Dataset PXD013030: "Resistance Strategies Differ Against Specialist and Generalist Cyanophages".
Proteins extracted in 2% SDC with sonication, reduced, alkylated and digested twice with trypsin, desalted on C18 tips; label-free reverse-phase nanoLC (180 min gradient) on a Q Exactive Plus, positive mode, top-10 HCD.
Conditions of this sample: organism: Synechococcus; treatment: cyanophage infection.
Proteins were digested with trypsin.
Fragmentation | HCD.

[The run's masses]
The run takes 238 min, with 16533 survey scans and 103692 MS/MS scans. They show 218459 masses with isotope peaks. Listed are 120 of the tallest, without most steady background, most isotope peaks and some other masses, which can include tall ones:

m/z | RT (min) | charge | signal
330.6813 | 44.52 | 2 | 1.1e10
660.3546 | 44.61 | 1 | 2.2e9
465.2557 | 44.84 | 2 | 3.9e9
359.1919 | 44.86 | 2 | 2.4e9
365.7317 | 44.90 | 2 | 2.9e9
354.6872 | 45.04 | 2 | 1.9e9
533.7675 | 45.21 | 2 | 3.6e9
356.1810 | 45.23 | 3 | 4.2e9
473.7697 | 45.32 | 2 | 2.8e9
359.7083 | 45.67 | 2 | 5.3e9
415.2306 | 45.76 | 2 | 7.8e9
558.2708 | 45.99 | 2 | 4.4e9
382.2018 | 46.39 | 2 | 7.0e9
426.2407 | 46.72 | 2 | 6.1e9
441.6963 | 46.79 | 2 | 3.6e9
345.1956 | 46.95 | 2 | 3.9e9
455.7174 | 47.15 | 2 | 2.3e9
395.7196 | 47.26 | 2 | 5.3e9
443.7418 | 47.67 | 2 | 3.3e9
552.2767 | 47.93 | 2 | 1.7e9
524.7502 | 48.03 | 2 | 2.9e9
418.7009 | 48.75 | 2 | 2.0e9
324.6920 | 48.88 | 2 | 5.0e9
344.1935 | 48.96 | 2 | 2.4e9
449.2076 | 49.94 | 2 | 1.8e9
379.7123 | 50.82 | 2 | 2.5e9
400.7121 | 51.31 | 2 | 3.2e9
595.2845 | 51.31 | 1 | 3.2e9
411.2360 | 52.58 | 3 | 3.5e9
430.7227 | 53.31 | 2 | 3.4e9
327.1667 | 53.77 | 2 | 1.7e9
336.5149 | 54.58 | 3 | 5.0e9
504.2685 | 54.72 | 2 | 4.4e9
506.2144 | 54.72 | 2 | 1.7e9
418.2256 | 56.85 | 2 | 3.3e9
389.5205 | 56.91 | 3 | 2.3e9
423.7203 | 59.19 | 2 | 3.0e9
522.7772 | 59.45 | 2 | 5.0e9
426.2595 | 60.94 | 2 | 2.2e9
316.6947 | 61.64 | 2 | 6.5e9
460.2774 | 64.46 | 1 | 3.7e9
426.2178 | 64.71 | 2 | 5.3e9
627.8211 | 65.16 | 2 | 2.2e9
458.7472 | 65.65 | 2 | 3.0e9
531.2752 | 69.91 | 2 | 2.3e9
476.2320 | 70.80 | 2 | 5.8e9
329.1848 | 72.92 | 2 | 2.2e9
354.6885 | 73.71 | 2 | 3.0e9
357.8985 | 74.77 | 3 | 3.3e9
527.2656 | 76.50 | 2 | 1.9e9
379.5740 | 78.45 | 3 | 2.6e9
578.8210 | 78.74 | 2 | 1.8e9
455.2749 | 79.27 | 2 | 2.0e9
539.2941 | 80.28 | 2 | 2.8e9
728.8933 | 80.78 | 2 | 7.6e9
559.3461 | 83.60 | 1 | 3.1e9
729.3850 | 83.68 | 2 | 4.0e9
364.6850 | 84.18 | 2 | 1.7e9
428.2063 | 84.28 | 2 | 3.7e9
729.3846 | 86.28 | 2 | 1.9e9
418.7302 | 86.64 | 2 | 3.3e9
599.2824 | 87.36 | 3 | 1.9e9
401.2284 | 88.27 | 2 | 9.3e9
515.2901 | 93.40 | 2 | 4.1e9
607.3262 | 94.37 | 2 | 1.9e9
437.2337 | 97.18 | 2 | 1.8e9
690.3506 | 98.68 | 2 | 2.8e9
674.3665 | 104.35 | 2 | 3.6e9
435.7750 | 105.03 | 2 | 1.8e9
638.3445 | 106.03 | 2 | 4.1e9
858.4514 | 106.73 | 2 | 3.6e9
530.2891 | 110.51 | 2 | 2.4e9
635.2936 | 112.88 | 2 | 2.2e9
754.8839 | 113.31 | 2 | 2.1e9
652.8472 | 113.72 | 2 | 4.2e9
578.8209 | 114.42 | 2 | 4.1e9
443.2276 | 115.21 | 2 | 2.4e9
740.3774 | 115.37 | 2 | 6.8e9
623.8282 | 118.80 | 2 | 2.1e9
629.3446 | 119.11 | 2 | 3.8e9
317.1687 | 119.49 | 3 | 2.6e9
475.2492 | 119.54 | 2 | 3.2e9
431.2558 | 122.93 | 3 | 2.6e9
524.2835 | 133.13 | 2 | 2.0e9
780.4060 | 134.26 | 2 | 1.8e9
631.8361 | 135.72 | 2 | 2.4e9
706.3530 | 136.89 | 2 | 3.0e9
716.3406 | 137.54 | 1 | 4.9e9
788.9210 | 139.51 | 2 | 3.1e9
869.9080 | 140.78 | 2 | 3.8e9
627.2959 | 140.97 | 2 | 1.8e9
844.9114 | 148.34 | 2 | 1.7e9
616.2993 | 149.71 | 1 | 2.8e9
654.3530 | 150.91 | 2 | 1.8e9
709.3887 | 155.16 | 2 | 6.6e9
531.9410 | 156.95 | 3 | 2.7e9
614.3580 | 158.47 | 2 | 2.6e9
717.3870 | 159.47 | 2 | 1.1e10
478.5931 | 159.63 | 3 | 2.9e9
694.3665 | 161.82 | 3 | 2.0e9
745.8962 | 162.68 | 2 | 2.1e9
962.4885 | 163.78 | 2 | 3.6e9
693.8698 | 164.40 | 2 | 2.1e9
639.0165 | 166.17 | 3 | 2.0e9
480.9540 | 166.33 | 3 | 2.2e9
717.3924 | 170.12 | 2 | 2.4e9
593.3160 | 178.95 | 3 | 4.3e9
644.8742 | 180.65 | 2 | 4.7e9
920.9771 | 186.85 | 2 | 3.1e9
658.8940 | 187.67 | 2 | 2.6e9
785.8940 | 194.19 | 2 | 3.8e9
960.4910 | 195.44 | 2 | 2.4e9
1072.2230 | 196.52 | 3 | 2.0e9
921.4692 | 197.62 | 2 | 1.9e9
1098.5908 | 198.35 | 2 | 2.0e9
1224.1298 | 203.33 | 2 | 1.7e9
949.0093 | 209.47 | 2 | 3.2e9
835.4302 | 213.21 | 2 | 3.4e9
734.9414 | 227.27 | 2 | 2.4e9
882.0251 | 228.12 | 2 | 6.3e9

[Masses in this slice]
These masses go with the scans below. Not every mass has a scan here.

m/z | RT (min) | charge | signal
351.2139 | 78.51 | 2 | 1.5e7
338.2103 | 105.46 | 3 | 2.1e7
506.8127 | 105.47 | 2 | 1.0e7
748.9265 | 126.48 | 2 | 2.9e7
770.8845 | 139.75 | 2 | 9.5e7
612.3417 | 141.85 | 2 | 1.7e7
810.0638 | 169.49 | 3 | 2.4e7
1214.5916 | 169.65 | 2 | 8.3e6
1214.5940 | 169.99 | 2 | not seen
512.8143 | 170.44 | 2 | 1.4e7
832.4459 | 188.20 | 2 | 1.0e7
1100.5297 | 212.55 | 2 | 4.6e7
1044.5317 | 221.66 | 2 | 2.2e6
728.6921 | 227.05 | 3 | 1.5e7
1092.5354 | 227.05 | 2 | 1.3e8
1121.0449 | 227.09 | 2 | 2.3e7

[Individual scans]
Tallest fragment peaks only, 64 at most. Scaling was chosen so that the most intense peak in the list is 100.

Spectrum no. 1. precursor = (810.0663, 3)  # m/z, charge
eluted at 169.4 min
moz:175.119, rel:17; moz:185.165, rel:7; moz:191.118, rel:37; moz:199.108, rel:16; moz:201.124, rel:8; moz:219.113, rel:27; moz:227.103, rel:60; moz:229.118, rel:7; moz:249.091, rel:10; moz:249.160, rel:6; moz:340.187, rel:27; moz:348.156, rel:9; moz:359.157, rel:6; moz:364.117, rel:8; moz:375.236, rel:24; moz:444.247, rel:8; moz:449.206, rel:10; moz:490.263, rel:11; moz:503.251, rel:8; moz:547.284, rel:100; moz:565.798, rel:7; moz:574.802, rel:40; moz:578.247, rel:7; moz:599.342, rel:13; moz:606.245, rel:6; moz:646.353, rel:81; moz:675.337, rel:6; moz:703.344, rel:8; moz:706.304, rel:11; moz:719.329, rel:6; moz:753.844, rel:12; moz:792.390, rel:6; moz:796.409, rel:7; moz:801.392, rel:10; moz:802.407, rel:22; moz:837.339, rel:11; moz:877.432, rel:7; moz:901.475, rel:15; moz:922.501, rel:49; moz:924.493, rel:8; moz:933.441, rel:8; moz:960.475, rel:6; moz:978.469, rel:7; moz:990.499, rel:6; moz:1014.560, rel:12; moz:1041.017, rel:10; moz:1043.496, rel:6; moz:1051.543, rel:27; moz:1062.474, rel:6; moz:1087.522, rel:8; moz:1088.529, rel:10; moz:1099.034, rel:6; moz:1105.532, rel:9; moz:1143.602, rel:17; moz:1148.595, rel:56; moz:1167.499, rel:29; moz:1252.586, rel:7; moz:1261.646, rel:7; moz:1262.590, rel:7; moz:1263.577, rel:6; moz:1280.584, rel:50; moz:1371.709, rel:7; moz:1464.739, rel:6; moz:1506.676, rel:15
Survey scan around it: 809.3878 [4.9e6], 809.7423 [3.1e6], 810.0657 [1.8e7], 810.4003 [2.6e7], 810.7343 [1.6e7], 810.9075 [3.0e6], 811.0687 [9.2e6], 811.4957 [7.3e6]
Matches:
1. AFETEQMKSDLPEIYVGDTVR (very strong)
Marked peaks: 547.284 [y_5+], 646.353 [y_6+], 227.103 [internal PE], 1148.595 [y_10+], 1280.584 [b_11+], 922.501 [y_8+], 574.802 [y_10++], 191.118 [a_2+], 1167.499 [b_10+], 219.113 [b_2+], 340.187 [internal LPE], 1051.543 [y_9+], 375.236 [y_3+], 175.119 [y_1+], 199.108 [internal PE-CO], 1506.676 [b_13+], 753.844 [b_13++], 706.304 [b_6+], 490.263 [y_4+], 837.339 [b_7+], 1041.017 [y_18++], 449.206 [b_4+], 1105.532 [y_19++], 348.156 [b_3+], 444.247 [internal KSDL], 503.251 [internal PEIY], 201.124 [internal TV], 578.247 [b_5+], 229.118 [internal DL], 565.798 [y_10-H2O++], 1252.586 [a_11+], 792.390 [y_7-NH3+], 359.157 [internal TEQ], 990.499 [y_17++]

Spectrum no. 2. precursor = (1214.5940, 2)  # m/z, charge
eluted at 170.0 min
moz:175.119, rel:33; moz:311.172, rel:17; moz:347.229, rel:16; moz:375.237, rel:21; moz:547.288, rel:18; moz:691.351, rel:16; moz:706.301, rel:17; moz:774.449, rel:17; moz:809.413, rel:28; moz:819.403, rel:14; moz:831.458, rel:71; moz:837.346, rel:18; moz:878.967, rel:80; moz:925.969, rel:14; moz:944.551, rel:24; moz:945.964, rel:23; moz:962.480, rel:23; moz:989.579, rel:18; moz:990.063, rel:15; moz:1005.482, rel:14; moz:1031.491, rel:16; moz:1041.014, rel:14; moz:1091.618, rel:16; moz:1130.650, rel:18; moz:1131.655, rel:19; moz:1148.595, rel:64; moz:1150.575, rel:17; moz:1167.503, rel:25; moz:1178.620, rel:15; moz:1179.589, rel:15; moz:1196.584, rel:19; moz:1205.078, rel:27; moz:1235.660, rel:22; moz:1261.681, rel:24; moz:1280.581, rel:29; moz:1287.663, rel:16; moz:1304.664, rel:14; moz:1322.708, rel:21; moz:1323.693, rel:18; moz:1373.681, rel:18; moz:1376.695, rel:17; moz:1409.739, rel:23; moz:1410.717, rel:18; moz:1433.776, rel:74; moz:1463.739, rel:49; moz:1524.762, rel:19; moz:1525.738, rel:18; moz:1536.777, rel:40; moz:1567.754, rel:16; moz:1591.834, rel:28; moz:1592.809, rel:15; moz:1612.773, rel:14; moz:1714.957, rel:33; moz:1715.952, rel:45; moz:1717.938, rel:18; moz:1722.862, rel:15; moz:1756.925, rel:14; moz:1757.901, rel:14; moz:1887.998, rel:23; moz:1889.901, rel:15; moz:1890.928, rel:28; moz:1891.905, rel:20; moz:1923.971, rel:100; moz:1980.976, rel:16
Same neutral mass as scan 1, at another charge. Shared peaks include that scan's b_7+, b_10+, b_11+, y_1+, y_3+, y_5+, y_10+ and y_18++.
Matches:
1. AFETEQMKSDLPEIYVGDTVR (very strong)
Marked peaks: 1148.595 [y_10+], 1463.739 [y_13+], 175.119 [y_1+], 1280.581 [b_11+], 1591.834 [y_14+], 809.413 [y_7+], 1167.503 [b_10+], 1261.681 [y_11+], 375.237 [y_3+], 837.346 [b_7+], 547.288 [y_5+], 1376.695 [y_12+], 706.301 [b_6+], 1722.862 [y_15+], 925.969 [y_16++], 1041.014 [y_18++]

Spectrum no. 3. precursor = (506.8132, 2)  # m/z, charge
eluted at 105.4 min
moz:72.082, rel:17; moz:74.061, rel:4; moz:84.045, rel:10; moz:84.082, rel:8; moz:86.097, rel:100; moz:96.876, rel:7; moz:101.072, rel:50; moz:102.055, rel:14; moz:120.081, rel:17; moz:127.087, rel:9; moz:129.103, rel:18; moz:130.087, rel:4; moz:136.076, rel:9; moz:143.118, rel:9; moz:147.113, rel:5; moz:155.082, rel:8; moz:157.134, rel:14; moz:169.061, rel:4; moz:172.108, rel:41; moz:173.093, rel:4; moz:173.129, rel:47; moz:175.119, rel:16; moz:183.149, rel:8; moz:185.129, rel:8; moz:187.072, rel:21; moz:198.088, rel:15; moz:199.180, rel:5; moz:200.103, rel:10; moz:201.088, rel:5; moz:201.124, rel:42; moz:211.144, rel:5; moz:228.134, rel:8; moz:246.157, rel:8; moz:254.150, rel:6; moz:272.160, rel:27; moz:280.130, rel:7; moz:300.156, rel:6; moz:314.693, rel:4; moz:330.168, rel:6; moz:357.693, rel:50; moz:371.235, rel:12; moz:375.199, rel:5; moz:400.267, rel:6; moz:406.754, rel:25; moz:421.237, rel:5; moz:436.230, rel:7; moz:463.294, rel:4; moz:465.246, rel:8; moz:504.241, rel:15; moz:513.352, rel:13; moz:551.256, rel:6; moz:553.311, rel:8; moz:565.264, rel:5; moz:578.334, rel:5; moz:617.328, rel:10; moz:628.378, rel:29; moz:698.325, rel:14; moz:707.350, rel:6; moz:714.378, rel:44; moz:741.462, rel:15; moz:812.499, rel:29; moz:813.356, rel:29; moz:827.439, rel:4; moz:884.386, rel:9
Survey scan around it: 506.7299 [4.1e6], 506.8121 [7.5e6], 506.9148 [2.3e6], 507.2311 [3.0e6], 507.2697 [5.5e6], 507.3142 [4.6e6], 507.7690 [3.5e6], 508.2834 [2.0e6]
Matches:
1. SLAIDLKPR (very strong)
Marked peaks: 86.097 [imm(L/I)], 173.129 [a_2+], 201.124 [b_2+], 628.378 [y_5+], 812.499 [y_7+], 272.160 [b_3+], 406.754 [y_7++], 175.119 [y_1+], 513.352 [y_4+], 84.082 [imm(K-NH3)], 400.267 [y_3+], 254.150 [b_3-H2O+], 463.294 [y_8++], 314.693 [y_5++]
Probably co-isolated: EGLPLEEAR, 2+, precursor 507.27. Ions: 187.072 [b_2+], 246.157 [y_2+], 300.156 [b_3+], 375.199 [y_3+], 504.241 [y_4+], 617.328 [y_5+], 714.378 [y_6+]

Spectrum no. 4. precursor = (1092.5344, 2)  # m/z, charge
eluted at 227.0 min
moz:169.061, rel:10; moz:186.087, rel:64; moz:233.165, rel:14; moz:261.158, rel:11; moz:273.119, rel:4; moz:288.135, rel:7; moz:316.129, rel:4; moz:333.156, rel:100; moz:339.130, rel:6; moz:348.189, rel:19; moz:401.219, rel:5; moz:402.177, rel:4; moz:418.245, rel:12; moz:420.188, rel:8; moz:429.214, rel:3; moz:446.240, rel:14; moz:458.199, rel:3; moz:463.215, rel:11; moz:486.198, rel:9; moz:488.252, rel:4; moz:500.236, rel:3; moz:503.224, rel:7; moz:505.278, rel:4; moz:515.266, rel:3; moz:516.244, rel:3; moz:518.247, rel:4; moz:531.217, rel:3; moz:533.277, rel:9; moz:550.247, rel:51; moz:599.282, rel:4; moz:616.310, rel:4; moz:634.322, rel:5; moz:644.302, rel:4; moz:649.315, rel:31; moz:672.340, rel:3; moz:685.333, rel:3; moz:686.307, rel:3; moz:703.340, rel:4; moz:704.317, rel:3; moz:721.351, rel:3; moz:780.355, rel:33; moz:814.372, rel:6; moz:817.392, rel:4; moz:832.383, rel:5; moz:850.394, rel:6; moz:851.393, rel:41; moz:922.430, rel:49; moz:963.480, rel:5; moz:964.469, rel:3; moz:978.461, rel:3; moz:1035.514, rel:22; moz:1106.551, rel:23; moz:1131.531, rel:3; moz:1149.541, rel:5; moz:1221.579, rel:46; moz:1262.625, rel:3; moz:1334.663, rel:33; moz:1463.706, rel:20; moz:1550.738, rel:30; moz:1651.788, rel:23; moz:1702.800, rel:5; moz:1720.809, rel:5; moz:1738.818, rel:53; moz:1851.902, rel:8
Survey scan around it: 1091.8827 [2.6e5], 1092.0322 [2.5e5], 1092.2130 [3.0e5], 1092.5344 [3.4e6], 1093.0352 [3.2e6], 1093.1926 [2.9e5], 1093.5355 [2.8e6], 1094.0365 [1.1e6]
Matches:
1. GQFISTSEIDALAAMVSDSNK (very strong)
Marked peaks: 333.156 [b_3+], 186.087 [b_2+], 1738.818 [y_17+], 550.247 [y_5+], 922.430 [y_9+], 1221.579 [y_12+], 851.393 [y_8+], 780.355 [y_7+], 1334.663 [y_13+], 649.315 [y_6+], 1550.738 [y_15+], 1106.551 [y_11+], 1651.788 [y_16+], 1035.514 [y_10+], 1463.706 [y_14+], 348.189 [y_3+], 446.240 [b_4+], 418.245 [a_4+], 261.158 [y_2+], 463.215 [y_4+], 169.061 [b_2-NH3+], 533.277 [b_5+], 1851.902 [y_18+], 850.394 [b_8+], 832.383 [b_8-H2O+], 634.322 [b_6+], 1149.541 [b_11+], 963.480 [b_9+], 1720.809 [y_17-H2O+], 316.129 [b_3-NH3+], 817.392 [y_16-H2O++], 616.310 [b_6-H2O+], 703.340 [b_7-H2O+], 505.278 [a_5+], 721.351 [b_7+], 1262.625 [b_12+], 429.214 [b_4-NH3+], 515.266 [b_5-H2O+], 516.244 [b_5-NH3+], 1131.531 [b_11-H2O+]

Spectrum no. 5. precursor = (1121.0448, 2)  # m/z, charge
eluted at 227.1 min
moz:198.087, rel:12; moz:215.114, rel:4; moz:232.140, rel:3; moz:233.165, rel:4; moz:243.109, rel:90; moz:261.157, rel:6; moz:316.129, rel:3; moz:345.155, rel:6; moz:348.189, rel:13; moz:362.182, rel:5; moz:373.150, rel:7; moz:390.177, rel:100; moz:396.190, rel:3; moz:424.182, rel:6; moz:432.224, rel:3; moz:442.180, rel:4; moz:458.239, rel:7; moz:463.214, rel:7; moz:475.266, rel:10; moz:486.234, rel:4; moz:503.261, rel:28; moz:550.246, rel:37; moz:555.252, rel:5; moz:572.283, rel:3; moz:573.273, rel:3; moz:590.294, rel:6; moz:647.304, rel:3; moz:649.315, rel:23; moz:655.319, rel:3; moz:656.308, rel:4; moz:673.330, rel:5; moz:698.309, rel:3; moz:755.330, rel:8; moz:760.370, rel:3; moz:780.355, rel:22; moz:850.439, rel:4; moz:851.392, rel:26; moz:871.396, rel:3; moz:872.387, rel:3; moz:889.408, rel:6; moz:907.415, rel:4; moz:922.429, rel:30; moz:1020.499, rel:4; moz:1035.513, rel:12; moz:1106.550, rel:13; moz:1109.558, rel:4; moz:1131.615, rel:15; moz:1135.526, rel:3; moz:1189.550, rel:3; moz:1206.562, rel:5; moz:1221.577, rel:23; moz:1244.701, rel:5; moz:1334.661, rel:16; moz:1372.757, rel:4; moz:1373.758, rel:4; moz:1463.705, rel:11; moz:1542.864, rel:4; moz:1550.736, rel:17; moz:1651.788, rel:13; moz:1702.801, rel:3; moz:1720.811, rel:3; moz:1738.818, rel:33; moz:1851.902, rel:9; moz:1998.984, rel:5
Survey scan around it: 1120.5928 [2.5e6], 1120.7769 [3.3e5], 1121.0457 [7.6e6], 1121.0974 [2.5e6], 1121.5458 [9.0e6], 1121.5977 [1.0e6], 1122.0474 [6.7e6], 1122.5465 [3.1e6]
Matches:
1. (cam)-GQFISTSEIDALAAMVSDSNK (weak)
Marked peaks: 390.177 [b_3+], 243.109 [b_2+], 550.246 [y_5+], 1738.818 [y_17+], 922.429 [y_9+], 503.261 [b_4+], 851.392 [y_8+], 649.315 [y_6+], 1221.577 [y_12+], 780.355 [y_7+], 1550.736 [y_15+], 1334.661 [y_13+], 1106.550 [y_11+], 348.189 [y_3+], 1651.788 [y_16+], 1035.513 [y_10+], 1463.705 [y_14+], 475.266 [a_4+], 1851.902 [y_18+], 463.214 [y_4+], 373.150 [b_3-NH3+], 590.294 [b_5+], 261.157 [y_2+], 889.408 [b_8-H2O+], 362.182 [a_3+], 673.330 [b_6-H2O+], 1206.562 [b_11+], 1998.984 [y_19+], 907.415 [b_8+], 215.114 [a_2+], 486.234 [b_4-NH3+], 1020.499 [b_9+], 572.283 [b_5-H2O+], 1135.526 [b_10+], 1720.811 [y_17-H2O+]

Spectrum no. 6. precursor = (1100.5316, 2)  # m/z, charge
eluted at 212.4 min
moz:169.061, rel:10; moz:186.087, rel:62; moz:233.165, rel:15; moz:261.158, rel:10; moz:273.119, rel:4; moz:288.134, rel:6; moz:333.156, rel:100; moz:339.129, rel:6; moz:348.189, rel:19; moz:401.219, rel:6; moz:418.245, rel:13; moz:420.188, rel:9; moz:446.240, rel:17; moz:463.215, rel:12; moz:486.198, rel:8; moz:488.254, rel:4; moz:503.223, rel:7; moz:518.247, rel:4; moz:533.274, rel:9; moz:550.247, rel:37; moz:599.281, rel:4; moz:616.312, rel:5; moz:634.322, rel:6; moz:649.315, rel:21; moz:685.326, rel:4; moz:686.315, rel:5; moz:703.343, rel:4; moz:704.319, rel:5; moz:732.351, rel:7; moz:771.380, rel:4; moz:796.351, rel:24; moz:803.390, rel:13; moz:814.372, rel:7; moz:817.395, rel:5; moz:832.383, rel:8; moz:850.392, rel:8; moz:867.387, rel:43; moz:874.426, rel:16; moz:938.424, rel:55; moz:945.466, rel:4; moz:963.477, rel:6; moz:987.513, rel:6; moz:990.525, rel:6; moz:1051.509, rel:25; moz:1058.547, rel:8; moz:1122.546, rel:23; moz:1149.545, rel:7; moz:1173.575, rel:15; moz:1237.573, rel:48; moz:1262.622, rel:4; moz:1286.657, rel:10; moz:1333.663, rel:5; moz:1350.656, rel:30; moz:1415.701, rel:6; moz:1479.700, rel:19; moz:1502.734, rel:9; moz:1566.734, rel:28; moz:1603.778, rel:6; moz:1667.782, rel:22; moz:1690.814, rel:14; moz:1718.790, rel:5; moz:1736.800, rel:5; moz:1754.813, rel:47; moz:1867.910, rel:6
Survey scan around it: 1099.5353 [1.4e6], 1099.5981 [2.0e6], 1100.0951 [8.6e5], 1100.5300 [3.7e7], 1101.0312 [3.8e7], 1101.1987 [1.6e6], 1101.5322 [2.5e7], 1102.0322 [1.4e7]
Compared with scan 4, this peptide measures about 15.99 Da heavier. Shared peaks include scan 4's b_9+, b_11+, b_12+, y_2+, y_3+, y_4+, y_5+ and y_6+. Shifted by that mass: scan 4's y_7+ to 796.351, y_8+ to 867.387, y_9+ to 938.424, y_10+ to 1051.509, y_11+ to 1122.546.
Matches:
1. GQFISTSEIDALAAM(ox)VSDSNK (very strong)
Marked peaks: 333.156 [b_3+], 186.087 [b_2+], 938.424 [y_9+], 1237.573 [y_12+], 1754.813 [y_17+], 867.387 [y_8+], 550.247 [y_5+], 1350.656 [y_13+], 1566.734 [y_15+], 1051.509 [y_10+], 796.351 [y_7+], 1122.546 [y_11+], 1667.782 [y_16+], 649.315 [y_6+], 348.189 [y_3+], 1479.700 [y_14+], 446.240 [b_4+], 874.426 [y_9-CH4SO+], 1173.575 [y_12-CH4SO+], 1690.814 [y_17-CH4SO+], 418.245 [a_4+], 803.390 [y_8-CH4SO+], 463.215 [y_4+], 1286.657 [y_13-CH4SO+], 169.061 [b_2-NH3+], 261.158 [y_2+], 533.274 [b_5+], 1502.734 [y_15-CH4SO+], 832.383 [b_8-H2O+], 850.392 [b_8+], 1058.547 [y_11-CH4SO+], 1149.545 [b_11+], 732.351 [y_7-CH4SO+], 987.513 [y_10-CH4SO+], 963.477 [b_9+], 1603.778 [y_16-CH4SO+], 634.322 [b_6+], 1867.910 [y_18+], 1415.701 [y_14-CH4SO+], 704.319 [b_7-NH3+], 1736.800 [y_17-H2O+], 1333.663 [b_13+], 616.312 [b_6-H2O+], 945.466 [b_9-H2O+], 703.343 [b_7-H2O+], 1262.622 [b_12+]

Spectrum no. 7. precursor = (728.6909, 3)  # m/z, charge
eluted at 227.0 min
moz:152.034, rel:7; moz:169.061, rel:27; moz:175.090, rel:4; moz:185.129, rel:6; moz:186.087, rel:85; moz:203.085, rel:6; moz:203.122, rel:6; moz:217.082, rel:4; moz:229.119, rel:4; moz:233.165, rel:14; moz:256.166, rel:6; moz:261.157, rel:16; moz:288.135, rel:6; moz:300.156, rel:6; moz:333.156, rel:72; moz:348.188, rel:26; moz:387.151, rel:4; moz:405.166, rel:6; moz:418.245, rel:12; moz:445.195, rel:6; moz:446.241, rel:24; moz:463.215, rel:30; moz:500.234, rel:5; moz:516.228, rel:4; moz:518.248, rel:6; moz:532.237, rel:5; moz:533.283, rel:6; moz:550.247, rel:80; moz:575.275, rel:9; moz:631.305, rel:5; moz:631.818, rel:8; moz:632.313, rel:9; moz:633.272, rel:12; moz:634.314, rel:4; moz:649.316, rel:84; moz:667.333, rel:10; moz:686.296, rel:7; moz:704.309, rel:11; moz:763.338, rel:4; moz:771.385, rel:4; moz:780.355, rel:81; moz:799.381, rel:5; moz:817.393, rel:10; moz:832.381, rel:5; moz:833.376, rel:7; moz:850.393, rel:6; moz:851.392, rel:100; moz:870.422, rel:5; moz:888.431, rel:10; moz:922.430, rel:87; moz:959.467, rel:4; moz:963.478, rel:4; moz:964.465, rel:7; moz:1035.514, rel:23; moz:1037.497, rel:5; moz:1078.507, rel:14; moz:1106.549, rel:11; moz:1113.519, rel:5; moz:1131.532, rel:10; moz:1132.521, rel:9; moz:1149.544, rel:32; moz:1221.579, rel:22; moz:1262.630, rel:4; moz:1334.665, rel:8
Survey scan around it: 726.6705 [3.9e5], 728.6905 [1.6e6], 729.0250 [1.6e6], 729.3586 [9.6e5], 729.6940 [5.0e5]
Same neutral mass as scan 4, in a different charge state and at about the same time. The peaks in common include scan 4's y_6+, y_7+, y_8+, y_9+, y_10+, y_11+, y_12+ and y_13+.
Matches:
1. GQFISTSEIDALAAMVSDSNK (very strong)
Marked peaks: 851.392 [y_8+], 922.430 [y_9+], 186.087 [b_2+], 649.316 [y_6+], 780.355 [y_7+], 550.247 [y_5+], 333.156 [b_3+], 1149.544 [b_11+], 463.215 [y_4+], 169.061 [b_2-NH3+], 348.188 [y_3+], 446.241 [b_4+], 1035.514 [y_10+], 1221.579 [y_12+], 261.157 [y_2+], 1078.507 [b_10+], 418.245 [a_4+], 1106.549 [y_11+], 1131.532 [b_11-H2O+], 817.393 [y_16-H2O++], 1132.521 [b_11-NH3+], 1334.665 [y_13+], 833.376 [b_8-NH3+], 185.129 [internal AL], 445.195 [internal SEID], 203.085 [internal AM], 300.156 [internal IDA], 850.393 [b_8+], 256.166 [internal ALA], 631.305 [y_6-H2O+], 532.237 [y_5-H2O+], 832.381 [b_8-H2O+], 1262.630 [b_12+], 217.082 [internal SE], 634.314 [b_6+], 175.090 [internal AM-CO], 229.119 [internal ID], 963.478 [b_9+]

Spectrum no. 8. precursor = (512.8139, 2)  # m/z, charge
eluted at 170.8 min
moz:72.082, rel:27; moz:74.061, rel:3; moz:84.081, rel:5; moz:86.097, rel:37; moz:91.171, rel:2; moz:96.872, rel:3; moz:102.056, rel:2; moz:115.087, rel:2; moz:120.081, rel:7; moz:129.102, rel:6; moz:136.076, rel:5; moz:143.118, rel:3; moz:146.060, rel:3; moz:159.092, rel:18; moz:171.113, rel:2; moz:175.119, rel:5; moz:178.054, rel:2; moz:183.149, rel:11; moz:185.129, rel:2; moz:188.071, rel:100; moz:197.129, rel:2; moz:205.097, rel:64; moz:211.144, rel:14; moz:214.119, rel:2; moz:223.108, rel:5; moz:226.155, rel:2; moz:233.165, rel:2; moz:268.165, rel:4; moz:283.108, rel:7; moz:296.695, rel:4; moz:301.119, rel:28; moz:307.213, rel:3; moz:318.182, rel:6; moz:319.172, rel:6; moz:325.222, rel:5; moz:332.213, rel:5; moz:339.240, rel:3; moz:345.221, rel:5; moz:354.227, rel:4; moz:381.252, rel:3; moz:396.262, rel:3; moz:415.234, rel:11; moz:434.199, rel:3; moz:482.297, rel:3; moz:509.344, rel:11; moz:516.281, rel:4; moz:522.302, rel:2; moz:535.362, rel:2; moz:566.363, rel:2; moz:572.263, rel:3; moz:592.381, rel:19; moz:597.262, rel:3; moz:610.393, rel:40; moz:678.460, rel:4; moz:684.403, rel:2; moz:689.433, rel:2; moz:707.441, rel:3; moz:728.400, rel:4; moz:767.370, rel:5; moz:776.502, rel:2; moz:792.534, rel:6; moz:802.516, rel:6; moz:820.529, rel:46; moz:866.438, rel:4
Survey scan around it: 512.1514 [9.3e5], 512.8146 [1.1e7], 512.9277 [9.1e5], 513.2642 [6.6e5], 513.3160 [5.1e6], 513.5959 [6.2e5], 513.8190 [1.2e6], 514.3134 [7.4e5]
Matches:
1. KPVALTPLW (very strong)
Marked peaks: 205.097 [y_1+], 820.529 [b_8+], 610.393 [b_6+], 86.097 [imm(L/I)], 72.082 [imm(V)], 592.381 [b_6-H2O+], 159.092 [imm(W)], 211.144 [internal PL], 415.234 [y_3+], 183.149 [internal PL-CO], 509.344 [b_5+], 318.182 [y_2+], 792.534 [a_8+], 802.516 [b_8-H2O+], 345.221 [b_7-H2O++], 325.222 [b_3+], 84.081 [imm(K-NH3)], 516.281 [y_4+], 354.227 [b_7++], 296.695 [b_6-H2O++], 268.165 [internal PVA], 396.262 [b_4+], 482.297 [internal PVALT], 143.118 [internal VA-CO], 707.441 [b_7+], 381.252 [internal PVAL], 74.061 [imm(T)], 307.213 [b_3-H2O+], 171.113 [internal VA], 197.129 [internal PV], 226.155 [b_2+], 185.129 [internal AL], 689.433 [b_7-H2O+]

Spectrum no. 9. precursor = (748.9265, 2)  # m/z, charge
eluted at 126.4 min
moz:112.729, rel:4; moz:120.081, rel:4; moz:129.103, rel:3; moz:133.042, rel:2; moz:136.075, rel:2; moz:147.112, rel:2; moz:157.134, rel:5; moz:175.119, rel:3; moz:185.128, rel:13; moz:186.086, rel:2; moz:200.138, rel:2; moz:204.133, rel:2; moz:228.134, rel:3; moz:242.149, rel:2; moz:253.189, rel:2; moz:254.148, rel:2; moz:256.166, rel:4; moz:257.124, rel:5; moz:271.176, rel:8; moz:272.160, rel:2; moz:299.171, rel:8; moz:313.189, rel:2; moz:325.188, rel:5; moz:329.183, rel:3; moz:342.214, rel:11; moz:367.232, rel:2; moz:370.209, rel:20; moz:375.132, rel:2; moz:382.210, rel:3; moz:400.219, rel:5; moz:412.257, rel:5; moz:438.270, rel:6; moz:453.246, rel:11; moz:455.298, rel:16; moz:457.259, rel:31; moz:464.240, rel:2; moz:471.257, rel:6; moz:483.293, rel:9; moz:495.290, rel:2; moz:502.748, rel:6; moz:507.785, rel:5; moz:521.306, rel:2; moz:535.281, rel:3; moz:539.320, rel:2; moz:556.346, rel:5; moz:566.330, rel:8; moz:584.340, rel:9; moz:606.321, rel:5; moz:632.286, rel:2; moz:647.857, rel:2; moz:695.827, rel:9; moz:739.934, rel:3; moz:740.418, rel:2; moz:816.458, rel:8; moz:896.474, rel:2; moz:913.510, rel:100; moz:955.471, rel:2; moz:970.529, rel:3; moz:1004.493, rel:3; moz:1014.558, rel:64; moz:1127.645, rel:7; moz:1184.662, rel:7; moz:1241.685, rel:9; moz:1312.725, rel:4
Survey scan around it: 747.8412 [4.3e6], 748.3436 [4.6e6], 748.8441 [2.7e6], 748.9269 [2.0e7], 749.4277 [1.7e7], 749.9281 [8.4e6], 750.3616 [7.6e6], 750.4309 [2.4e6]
Matches:
1. LAAGGITPPIAATTSR (very strong)
Marked peaks: 913.510 [y_9+], 1014.558 [y_10+], 457.259 [y_9++], 370.209 [b_5+], 455.298 [a_6+], 185.128 [b_2+], 342.214 [a_5+], 1241.685 [y_13+], 483.293 [b_6+], 584.340 [b_7+], 299.171 [internal AGGI], 566.330 [b_7-H2O+], 816.458 [y_8+], 1184.662 [y_12+], 1127.645 [y_11+], 157.134 [a_2+], 556.346 [a_7+], 400.219 [y_8-NH3++], 257.124 [internal AAGG], 606.321 [y_6+], 507.785 [y_10++], 1312.725 [y_14+], 256.166 [b_3+], 228.134 [internal GGI], 329.183 [internal GGIT], 175.119 [y_1+], 535.281 [y_5+], 313.189 [b_4+], 740.418 [precursor-NH3++], 254.148 [internal GIT-H2O], 272.160 [internal GIT], 186.086 [internal AGG], 647.857 [y_14-H2O++]

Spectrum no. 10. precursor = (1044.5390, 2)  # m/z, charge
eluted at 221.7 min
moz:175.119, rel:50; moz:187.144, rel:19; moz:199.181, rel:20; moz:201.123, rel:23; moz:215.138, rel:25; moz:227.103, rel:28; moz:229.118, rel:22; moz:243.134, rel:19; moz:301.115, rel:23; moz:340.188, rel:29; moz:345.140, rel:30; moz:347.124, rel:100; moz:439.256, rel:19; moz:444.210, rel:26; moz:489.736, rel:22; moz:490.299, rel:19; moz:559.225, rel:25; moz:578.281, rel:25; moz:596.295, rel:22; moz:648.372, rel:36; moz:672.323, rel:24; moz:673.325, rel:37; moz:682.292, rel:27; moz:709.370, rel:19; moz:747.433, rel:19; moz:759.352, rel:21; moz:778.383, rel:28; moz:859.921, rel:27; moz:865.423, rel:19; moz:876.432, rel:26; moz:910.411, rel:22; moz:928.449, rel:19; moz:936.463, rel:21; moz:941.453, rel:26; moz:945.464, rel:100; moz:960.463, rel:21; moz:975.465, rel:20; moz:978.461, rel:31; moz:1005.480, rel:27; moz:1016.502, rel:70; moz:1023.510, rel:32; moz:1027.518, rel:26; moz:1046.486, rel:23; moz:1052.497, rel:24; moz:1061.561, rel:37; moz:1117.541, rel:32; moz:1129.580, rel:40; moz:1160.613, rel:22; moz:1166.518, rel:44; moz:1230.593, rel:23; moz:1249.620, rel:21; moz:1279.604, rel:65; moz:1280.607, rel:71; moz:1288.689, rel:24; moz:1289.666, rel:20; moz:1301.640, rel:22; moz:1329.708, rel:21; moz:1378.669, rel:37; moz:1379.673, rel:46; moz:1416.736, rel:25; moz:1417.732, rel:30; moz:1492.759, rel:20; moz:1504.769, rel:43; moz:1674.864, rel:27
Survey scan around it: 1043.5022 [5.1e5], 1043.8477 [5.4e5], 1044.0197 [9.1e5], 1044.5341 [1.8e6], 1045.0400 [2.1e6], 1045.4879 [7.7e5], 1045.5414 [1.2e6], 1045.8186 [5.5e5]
Matches:
1. DGAGLGLSEQVDQAVSATLTR (very strong)
Marked peaks: 175.119 [y_1+], 1504.769 [y_14+], 1061.561 [y_10+], 648.372 [y_6+], 1417.732 [y_13+], 345.140 [internal SEQ], 1674.864 [y_16+], 1027.518 [b_11+], 444.210 [internal SEQV], 1288.689 [y_12+], 301.115 [b_4+], 1160.613 [y_11+], 747.433 [y_7+], 709.370 [y_13++], 928.449 [b_10+], 490.299 [y_4+]

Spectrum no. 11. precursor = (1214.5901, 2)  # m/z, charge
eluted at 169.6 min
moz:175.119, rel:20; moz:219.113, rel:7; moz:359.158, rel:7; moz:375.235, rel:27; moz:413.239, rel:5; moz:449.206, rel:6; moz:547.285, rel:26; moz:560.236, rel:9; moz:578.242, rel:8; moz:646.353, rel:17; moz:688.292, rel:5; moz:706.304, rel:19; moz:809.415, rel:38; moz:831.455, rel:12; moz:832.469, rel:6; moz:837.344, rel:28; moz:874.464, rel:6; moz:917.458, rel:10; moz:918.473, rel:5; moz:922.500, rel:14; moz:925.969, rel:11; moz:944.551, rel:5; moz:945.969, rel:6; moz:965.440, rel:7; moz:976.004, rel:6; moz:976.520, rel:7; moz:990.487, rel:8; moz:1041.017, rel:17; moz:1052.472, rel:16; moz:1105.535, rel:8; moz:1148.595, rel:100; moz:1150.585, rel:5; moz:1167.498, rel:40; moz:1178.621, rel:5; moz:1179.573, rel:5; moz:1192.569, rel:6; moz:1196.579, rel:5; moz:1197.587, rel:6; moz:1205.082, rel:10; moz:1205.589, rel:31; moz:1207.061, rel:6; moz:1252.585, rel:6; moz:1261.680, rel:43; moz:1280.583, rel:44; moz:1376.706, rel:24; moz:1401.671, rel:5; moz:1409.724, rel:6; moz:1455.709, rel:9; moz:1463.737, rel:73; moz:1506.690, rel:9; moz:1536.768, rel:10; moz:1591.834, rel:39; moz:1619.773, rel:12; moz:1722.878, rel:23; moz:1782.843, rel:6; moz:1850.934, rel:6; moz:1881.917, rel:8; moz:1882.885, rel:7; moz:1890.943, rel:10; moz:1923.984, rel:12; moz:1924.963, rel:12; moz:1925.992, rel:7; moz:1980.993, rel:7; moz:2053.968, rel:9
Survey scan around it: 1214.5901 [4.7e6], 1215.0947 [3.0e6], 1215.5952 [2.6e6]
The same precursor as scan 2 and at about the same time. The peaks in common include that scan's y_10+, y_11+, y_12+, y_13+, y_14+, y_15+, y_16++ and y_18++.
Matches:
1. AFETEQMKSDLPEIYVGDTVR (very strong)
Marked peaks: 1148.595 [y_10+], 1463.737 [y_13+], 1280.583 [b_11+], 1261.680 [y_11+], 1167.498 [b_10+], 1591.834 [y_14+], 809.415 [y_7+], 1205.589 [precursor-H2O++], 837.344 [b_7+], 375.235 [y_3+], 547.285 [y_5+], 1376.706 [y_12+], 1722.878 [y_15+], 175.119 [y_1+], 706.304 [b_6+], 646.353 [y_6+], 1041.017 [y_18++], 1052.472 [b_9+], 922.500 [y_8+], 1619.773 [b_14+], 925.969 [y_16++], 917.458 [y_16-NH3++], 1506.690 [b_13+], 560.236 [b_5-H2O+], 1105.535 [y_19++], 578.242 [b_5+], 990.487 [y_17++], 965.440 [b_8+], 219.113 [b_2+], 359.158 [internal TEQ], 449.206 [b_4+], 1850.934 [y_16+], 1252.585 [a_11+], 688.292 [b_6-H2O+]

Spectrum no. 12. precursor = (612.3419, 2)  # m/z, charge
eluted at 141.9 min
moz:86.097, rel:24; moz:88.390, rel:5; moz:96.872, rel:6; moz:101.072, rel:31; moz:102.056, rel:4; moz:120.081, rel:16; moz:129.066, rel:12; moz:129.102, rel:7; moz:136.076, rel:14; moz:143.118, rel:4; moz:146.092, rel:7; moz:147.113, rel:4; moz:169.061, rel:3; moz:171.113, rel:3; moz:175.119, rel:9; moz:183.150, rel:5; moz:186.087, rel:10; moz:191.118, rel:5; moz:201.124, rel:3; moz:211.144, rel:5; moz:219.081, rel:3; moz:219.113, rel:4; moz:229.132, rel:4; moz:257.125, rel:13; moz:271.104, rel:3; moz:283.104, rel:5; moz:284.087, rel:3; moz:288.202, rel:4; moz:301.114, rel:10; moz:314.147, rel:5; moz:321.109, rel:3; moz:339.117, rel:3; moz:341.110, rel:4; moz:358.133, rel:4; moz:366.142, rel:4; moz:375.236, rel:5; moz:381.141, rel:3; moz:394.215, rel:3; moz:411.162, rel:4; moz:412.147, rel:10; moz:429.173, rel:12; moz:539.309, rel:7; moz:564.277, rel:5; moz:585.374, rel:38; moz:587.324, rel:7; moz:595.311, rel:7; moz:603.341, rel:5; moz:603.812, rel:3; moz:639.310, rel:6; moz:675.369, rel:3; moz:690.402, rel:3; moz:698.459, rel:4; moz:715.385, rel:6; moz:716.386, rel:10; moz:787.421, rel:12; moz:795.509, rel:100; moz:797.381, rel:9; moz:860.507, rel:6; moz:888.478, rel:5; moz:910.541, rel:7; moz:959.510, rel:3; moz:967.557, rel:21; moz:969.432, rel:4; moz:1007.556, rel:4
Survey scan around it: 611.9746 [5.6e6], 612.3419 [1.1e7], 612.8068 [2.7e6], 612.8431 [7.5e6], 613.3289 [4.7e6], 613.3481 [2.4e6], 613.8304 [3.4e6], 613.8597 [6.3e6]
Matches:
1. AGQGDPLPLSLR (very strong)
Marked peaks: 795.509 [y_7+], 585.374 [y_5+], 101.072 [a_2+], 86.097 [imm(L/I)], 967.557 [y_9+], 257.125 [b_3+], 429.173 [b_5+], 129.066 [b_2+], 186.087 [internal GQ], 301.114 [internal QGD], 412.147 [b_5-NH3+], 175.119 [y_1+], 539.309 [y_10-H2O++], 910.541 [y_8+], 639.310 [b_7+], 183.150 [internal PL-CO], 314.147 [b_4+], 211.144 [internal PL], 375.236 [y_3+], 603.341 [precursor-H2O++], 229.132 [a_3+], 698.459 [y_6+], 411.162 [b_5-H2O+], 288.202 [y_2+], 201.124 [internal LS]

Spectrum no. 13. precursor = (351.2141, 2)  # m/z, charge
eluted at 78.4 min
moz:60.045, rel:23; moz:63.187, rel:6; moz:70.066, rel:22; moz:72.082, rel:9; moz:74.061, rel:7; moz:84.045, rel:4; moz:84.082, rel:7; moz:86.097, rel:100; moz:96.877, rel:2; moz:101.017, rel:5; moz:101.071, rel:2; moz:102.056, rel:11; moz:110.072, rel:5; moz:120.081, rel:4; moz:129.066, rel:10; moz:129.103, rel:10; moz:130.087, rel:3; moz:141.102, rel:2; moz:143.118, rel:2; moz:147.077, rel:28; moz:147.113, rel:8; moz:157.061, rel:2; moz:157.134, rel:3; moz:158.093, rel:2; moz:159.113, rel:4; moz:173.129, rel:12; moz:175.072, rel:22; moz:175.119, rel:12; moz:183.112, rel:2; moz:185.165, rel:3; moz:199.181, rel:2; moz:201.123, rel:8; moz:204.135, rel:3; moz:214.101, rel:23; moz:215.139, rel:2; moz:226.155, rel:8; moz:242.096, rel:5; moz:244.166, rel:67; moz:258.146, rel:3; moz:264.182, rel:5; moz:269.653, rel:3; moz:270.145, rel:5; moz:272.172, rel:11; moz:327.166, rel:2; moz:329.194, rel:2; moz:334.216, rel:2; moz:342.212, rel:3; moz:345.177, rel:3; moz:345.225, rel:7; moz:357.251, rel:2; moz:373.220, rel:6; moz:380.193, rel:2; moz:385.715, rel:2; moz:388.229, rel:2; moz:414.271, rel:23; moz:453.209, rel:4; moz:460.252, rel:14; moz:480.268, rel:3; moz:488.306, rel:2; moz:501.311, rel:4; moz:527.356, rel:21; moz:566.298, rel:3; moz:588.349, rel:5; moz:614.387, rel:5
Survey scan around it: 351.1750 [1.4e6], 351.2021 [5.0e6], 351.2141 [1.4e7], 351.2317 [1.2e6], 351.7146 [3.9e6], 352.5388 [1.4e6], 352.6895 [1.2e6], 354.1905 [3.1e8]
Matches:
1. SSLGIPK (very strong)
Marked peaks: 86.097 [imm(L/I)], 244.166 [y_2+], 147.077 [a_2+], 414.271 [y_4+], 60.045 [a_1+], 175.072 [b_2+], 70.066 [imm(P)], 527.356 [y_5+], 173.129 [internal SL-CO], 129.103 [y_1-H2O+], 147.113 [y_1+], 226.155 [y_2-H2O+], 201.123 [internal SL], 84.082 [imm(K-NH3)], 270.145 [b_3-H2O+], 614.387 [y_6+], 264.182 [y_5++], 342.212 [precursor-H2O++], 258.146 [internal SLG], 130.087 [y_1-NH3+], 345.177 [b_4+], 357.251 [y_3+], 183.112 [internal SL-H2O], 157.061 [b_2-H2O+], 327.166 [b_4-H2O+]

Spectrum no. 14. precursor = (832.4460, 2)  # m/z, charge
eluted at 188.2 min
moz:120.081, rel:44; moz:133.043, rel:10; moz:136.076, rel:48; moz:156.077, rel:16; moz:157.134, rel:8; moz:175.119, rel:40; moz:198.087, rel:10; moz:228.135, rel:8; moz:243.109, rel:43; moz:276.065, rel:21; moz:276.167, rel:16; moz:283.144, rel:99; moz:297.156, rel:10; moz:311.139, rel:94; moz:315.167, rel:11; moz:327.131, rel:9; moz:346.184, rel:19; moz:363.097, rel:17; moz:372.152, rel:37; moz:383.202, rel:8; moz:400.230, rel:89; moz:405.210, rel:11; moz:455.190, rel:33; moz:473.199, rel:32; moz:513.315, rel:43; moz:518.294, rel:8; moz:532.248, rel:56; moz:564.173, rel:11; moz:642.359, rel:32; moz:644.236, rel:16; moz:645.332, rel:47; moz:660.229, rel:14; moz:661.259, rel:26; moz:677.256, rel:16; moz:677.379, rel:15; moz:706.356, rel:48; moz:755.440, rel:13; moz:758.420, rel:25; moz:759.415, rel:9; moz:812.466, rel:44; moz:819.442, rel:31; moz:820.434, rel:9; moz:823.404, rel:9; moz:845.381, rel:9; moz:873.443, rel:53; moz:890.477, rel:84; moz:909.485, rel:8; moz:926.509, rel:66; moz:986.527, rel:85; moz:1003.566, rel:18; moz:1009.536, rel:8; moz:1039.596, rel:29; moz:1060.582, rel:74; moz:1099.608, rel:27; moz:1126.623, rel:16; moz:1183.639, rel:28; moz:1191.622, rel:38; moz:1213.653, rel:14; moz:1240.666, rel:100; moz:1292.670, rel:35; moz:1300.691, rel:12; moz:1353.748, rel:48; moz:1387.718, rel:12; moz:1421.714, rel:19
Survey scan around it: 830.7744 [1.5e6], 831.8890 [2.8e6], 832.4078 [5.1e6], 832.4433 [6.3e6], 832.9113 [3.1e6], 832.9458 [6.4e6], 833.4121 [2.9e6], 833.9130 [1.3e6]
Matches:
1. FYLGGSLNGLELPQR (very strong)
Marked peaks: 1240.666 [y_12+], 283.144 [a_2+], 311.139 [b_2+], 400.230 [y_3+], 926.509 [y_8+], 136.076 [imm(Y)], 1353.748 [y_13+], 812.466 [y_7+], 120.081 [imm(F)], 513.315 [y_4+], 175.119 [y_1+], 642.359 [y_5+], 1039.596 [y_9+], 1183.639 [y_11+], 1126.623 [y_10+], 677.379 [y_13++], 755.440 [y_6+], 315.167 [internal SLN], 297.156 [internal SLN-H2O], 909.485 [y_8-NH3+], 383.202 [y_3-NH3+], 228.135 [internal LN]
Probably co-isolated: C(cam)DSSNILDILGEGNR, 2+, precursor 831.89. Ions: 276.065 [b_2+], 346.184 [y_3+], 363.097 [b_3+], 532.248 [y_5+], 564.173 [b_5+], 645.332 [y_6+], 677.256 [b_6+], 758.420 [y_7+], 873.443 [y_8+], 986.527 [y_9+], 1099.608 [y_10+], 1213.653 [y_11+], 1300.691 [y_12+], 1387.718 [y_13+]

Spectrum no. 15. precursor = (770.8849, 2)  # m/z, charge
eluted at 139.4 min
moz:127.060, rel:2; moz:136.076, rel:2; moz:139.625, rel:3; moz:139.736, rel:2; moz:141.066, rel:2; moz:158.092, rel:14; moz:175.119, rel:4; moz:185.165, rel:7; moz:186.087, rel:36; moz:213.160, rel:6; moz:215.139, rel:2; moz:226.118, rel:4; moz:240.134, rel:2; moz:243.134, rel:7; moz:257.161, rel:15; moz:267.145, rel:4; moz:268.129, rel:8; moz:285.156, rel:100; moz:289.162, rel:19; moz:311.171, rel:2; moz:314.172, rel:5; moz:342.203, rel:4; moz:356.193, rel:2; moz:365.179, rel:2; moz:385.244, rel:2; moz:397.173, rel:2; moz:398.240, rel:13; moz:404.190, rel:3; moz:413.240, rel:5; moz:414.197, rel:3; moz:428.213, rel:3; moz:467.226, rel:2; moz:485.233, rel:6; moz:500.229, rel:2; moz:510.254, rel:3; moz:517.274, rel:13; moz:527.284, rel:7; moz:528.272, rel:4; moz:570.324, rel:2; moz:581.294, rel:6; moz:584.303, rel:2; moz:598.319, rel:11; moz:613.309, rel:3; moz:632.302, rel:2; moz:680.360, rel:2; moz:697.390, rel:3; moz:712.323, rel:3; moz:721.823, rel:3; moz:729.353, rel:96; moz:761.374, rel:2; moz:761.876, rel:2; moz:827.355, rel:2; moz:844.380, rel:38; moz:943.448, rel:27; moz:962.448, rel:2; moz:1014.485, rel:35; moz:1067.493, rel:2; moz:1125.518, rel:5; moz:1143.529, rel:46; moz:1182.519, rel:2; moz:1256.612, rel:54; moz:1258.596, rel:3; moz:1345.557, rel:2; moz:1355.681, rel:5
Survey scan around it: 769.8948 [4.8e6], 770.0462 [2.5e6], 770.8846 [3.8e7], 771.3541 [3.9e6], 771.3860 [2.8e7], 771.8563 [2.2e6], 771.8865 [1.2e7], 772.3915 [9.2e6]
Matches:
1. NAVIEAVDPDLDNR (very strong)
Marked peaks: 285.156 [b_3+], 729.353 [y_6+], 1256.612 [y_11+], 1143.529 [y_10+], 844.380 [y_7+], 186.087 [b_2+], 1014.485 [y_9+], 943.448 [y_8+], 289.162 [y_2+], 257.161 [a_3+], 158.092 [a_2+], 398.240 [b_4+], 517.274 [y_4+], 598.319 [b_6+], 268.129 [b_3-NH3+], 527.284 [b_5+], 185.165 [internal VI-CO], 243.134 [internal IE], 581.294 [b_6-NH3+], 213.160 [internal VI], 1125.518 [y_10-H2O+], 413.240 [internal AVIE], 1355.681 [y_12+], 314.172 [internal IEA], 267.145 [b_3-H2O+], 175.119 [y_1+], 342.203 [internal VIE], 697.390 [b_7+], 510.254 [b_5-NH3+], 404.190 [y_3+], 712.323 [y_6-NH3+], 827.355 [y_7-NH3+], 761.876 [precursor-H2O++], 632.302 [y_5+], 680.360 [b_7-NH3+], 570.324 [a_6+], 215.139 [internal IE-CO]

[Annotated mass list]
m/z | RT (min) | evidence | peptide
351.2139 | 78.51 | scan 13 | SSLGIPK
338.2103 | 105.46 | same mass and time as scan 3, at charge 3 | SLAIDLKPR
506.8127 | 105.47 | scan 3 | SLAIDLKPR
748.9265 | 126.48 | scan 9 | LAAGGITPPIAATTSR
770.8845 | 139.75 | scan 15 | NAVIEAVDPDLDNR
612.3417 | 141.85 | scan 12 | AGQGDPLPLSLR
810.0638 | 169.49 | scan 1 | AFETEQMKSDLPEIYVGDTVR
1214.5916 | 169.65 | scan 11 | AFETEQMKSDLPEIYVGDTVR
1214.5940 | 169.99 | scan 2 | AFETEQMKSDLPEIYVGDTVR
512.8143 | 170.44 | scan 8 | KPVALTPLW
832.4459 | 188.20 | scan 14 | FYLGGSLNGLELPQR
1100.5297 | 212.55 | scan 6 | GQFISTSEIDALAAM(ox)VSDSNK
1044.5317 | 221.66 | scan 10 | DGAGLGLSEQVDQAVSATLTR
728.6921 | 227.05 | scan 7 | GQFISTSEIDALAAMVSDSNK
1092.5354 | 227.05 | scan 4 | GQFISTSEIDALAAMVSDSNK
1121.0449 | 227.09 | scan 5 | (cam)-GQFISTSEIDALAAMVSDSNK (only a guess)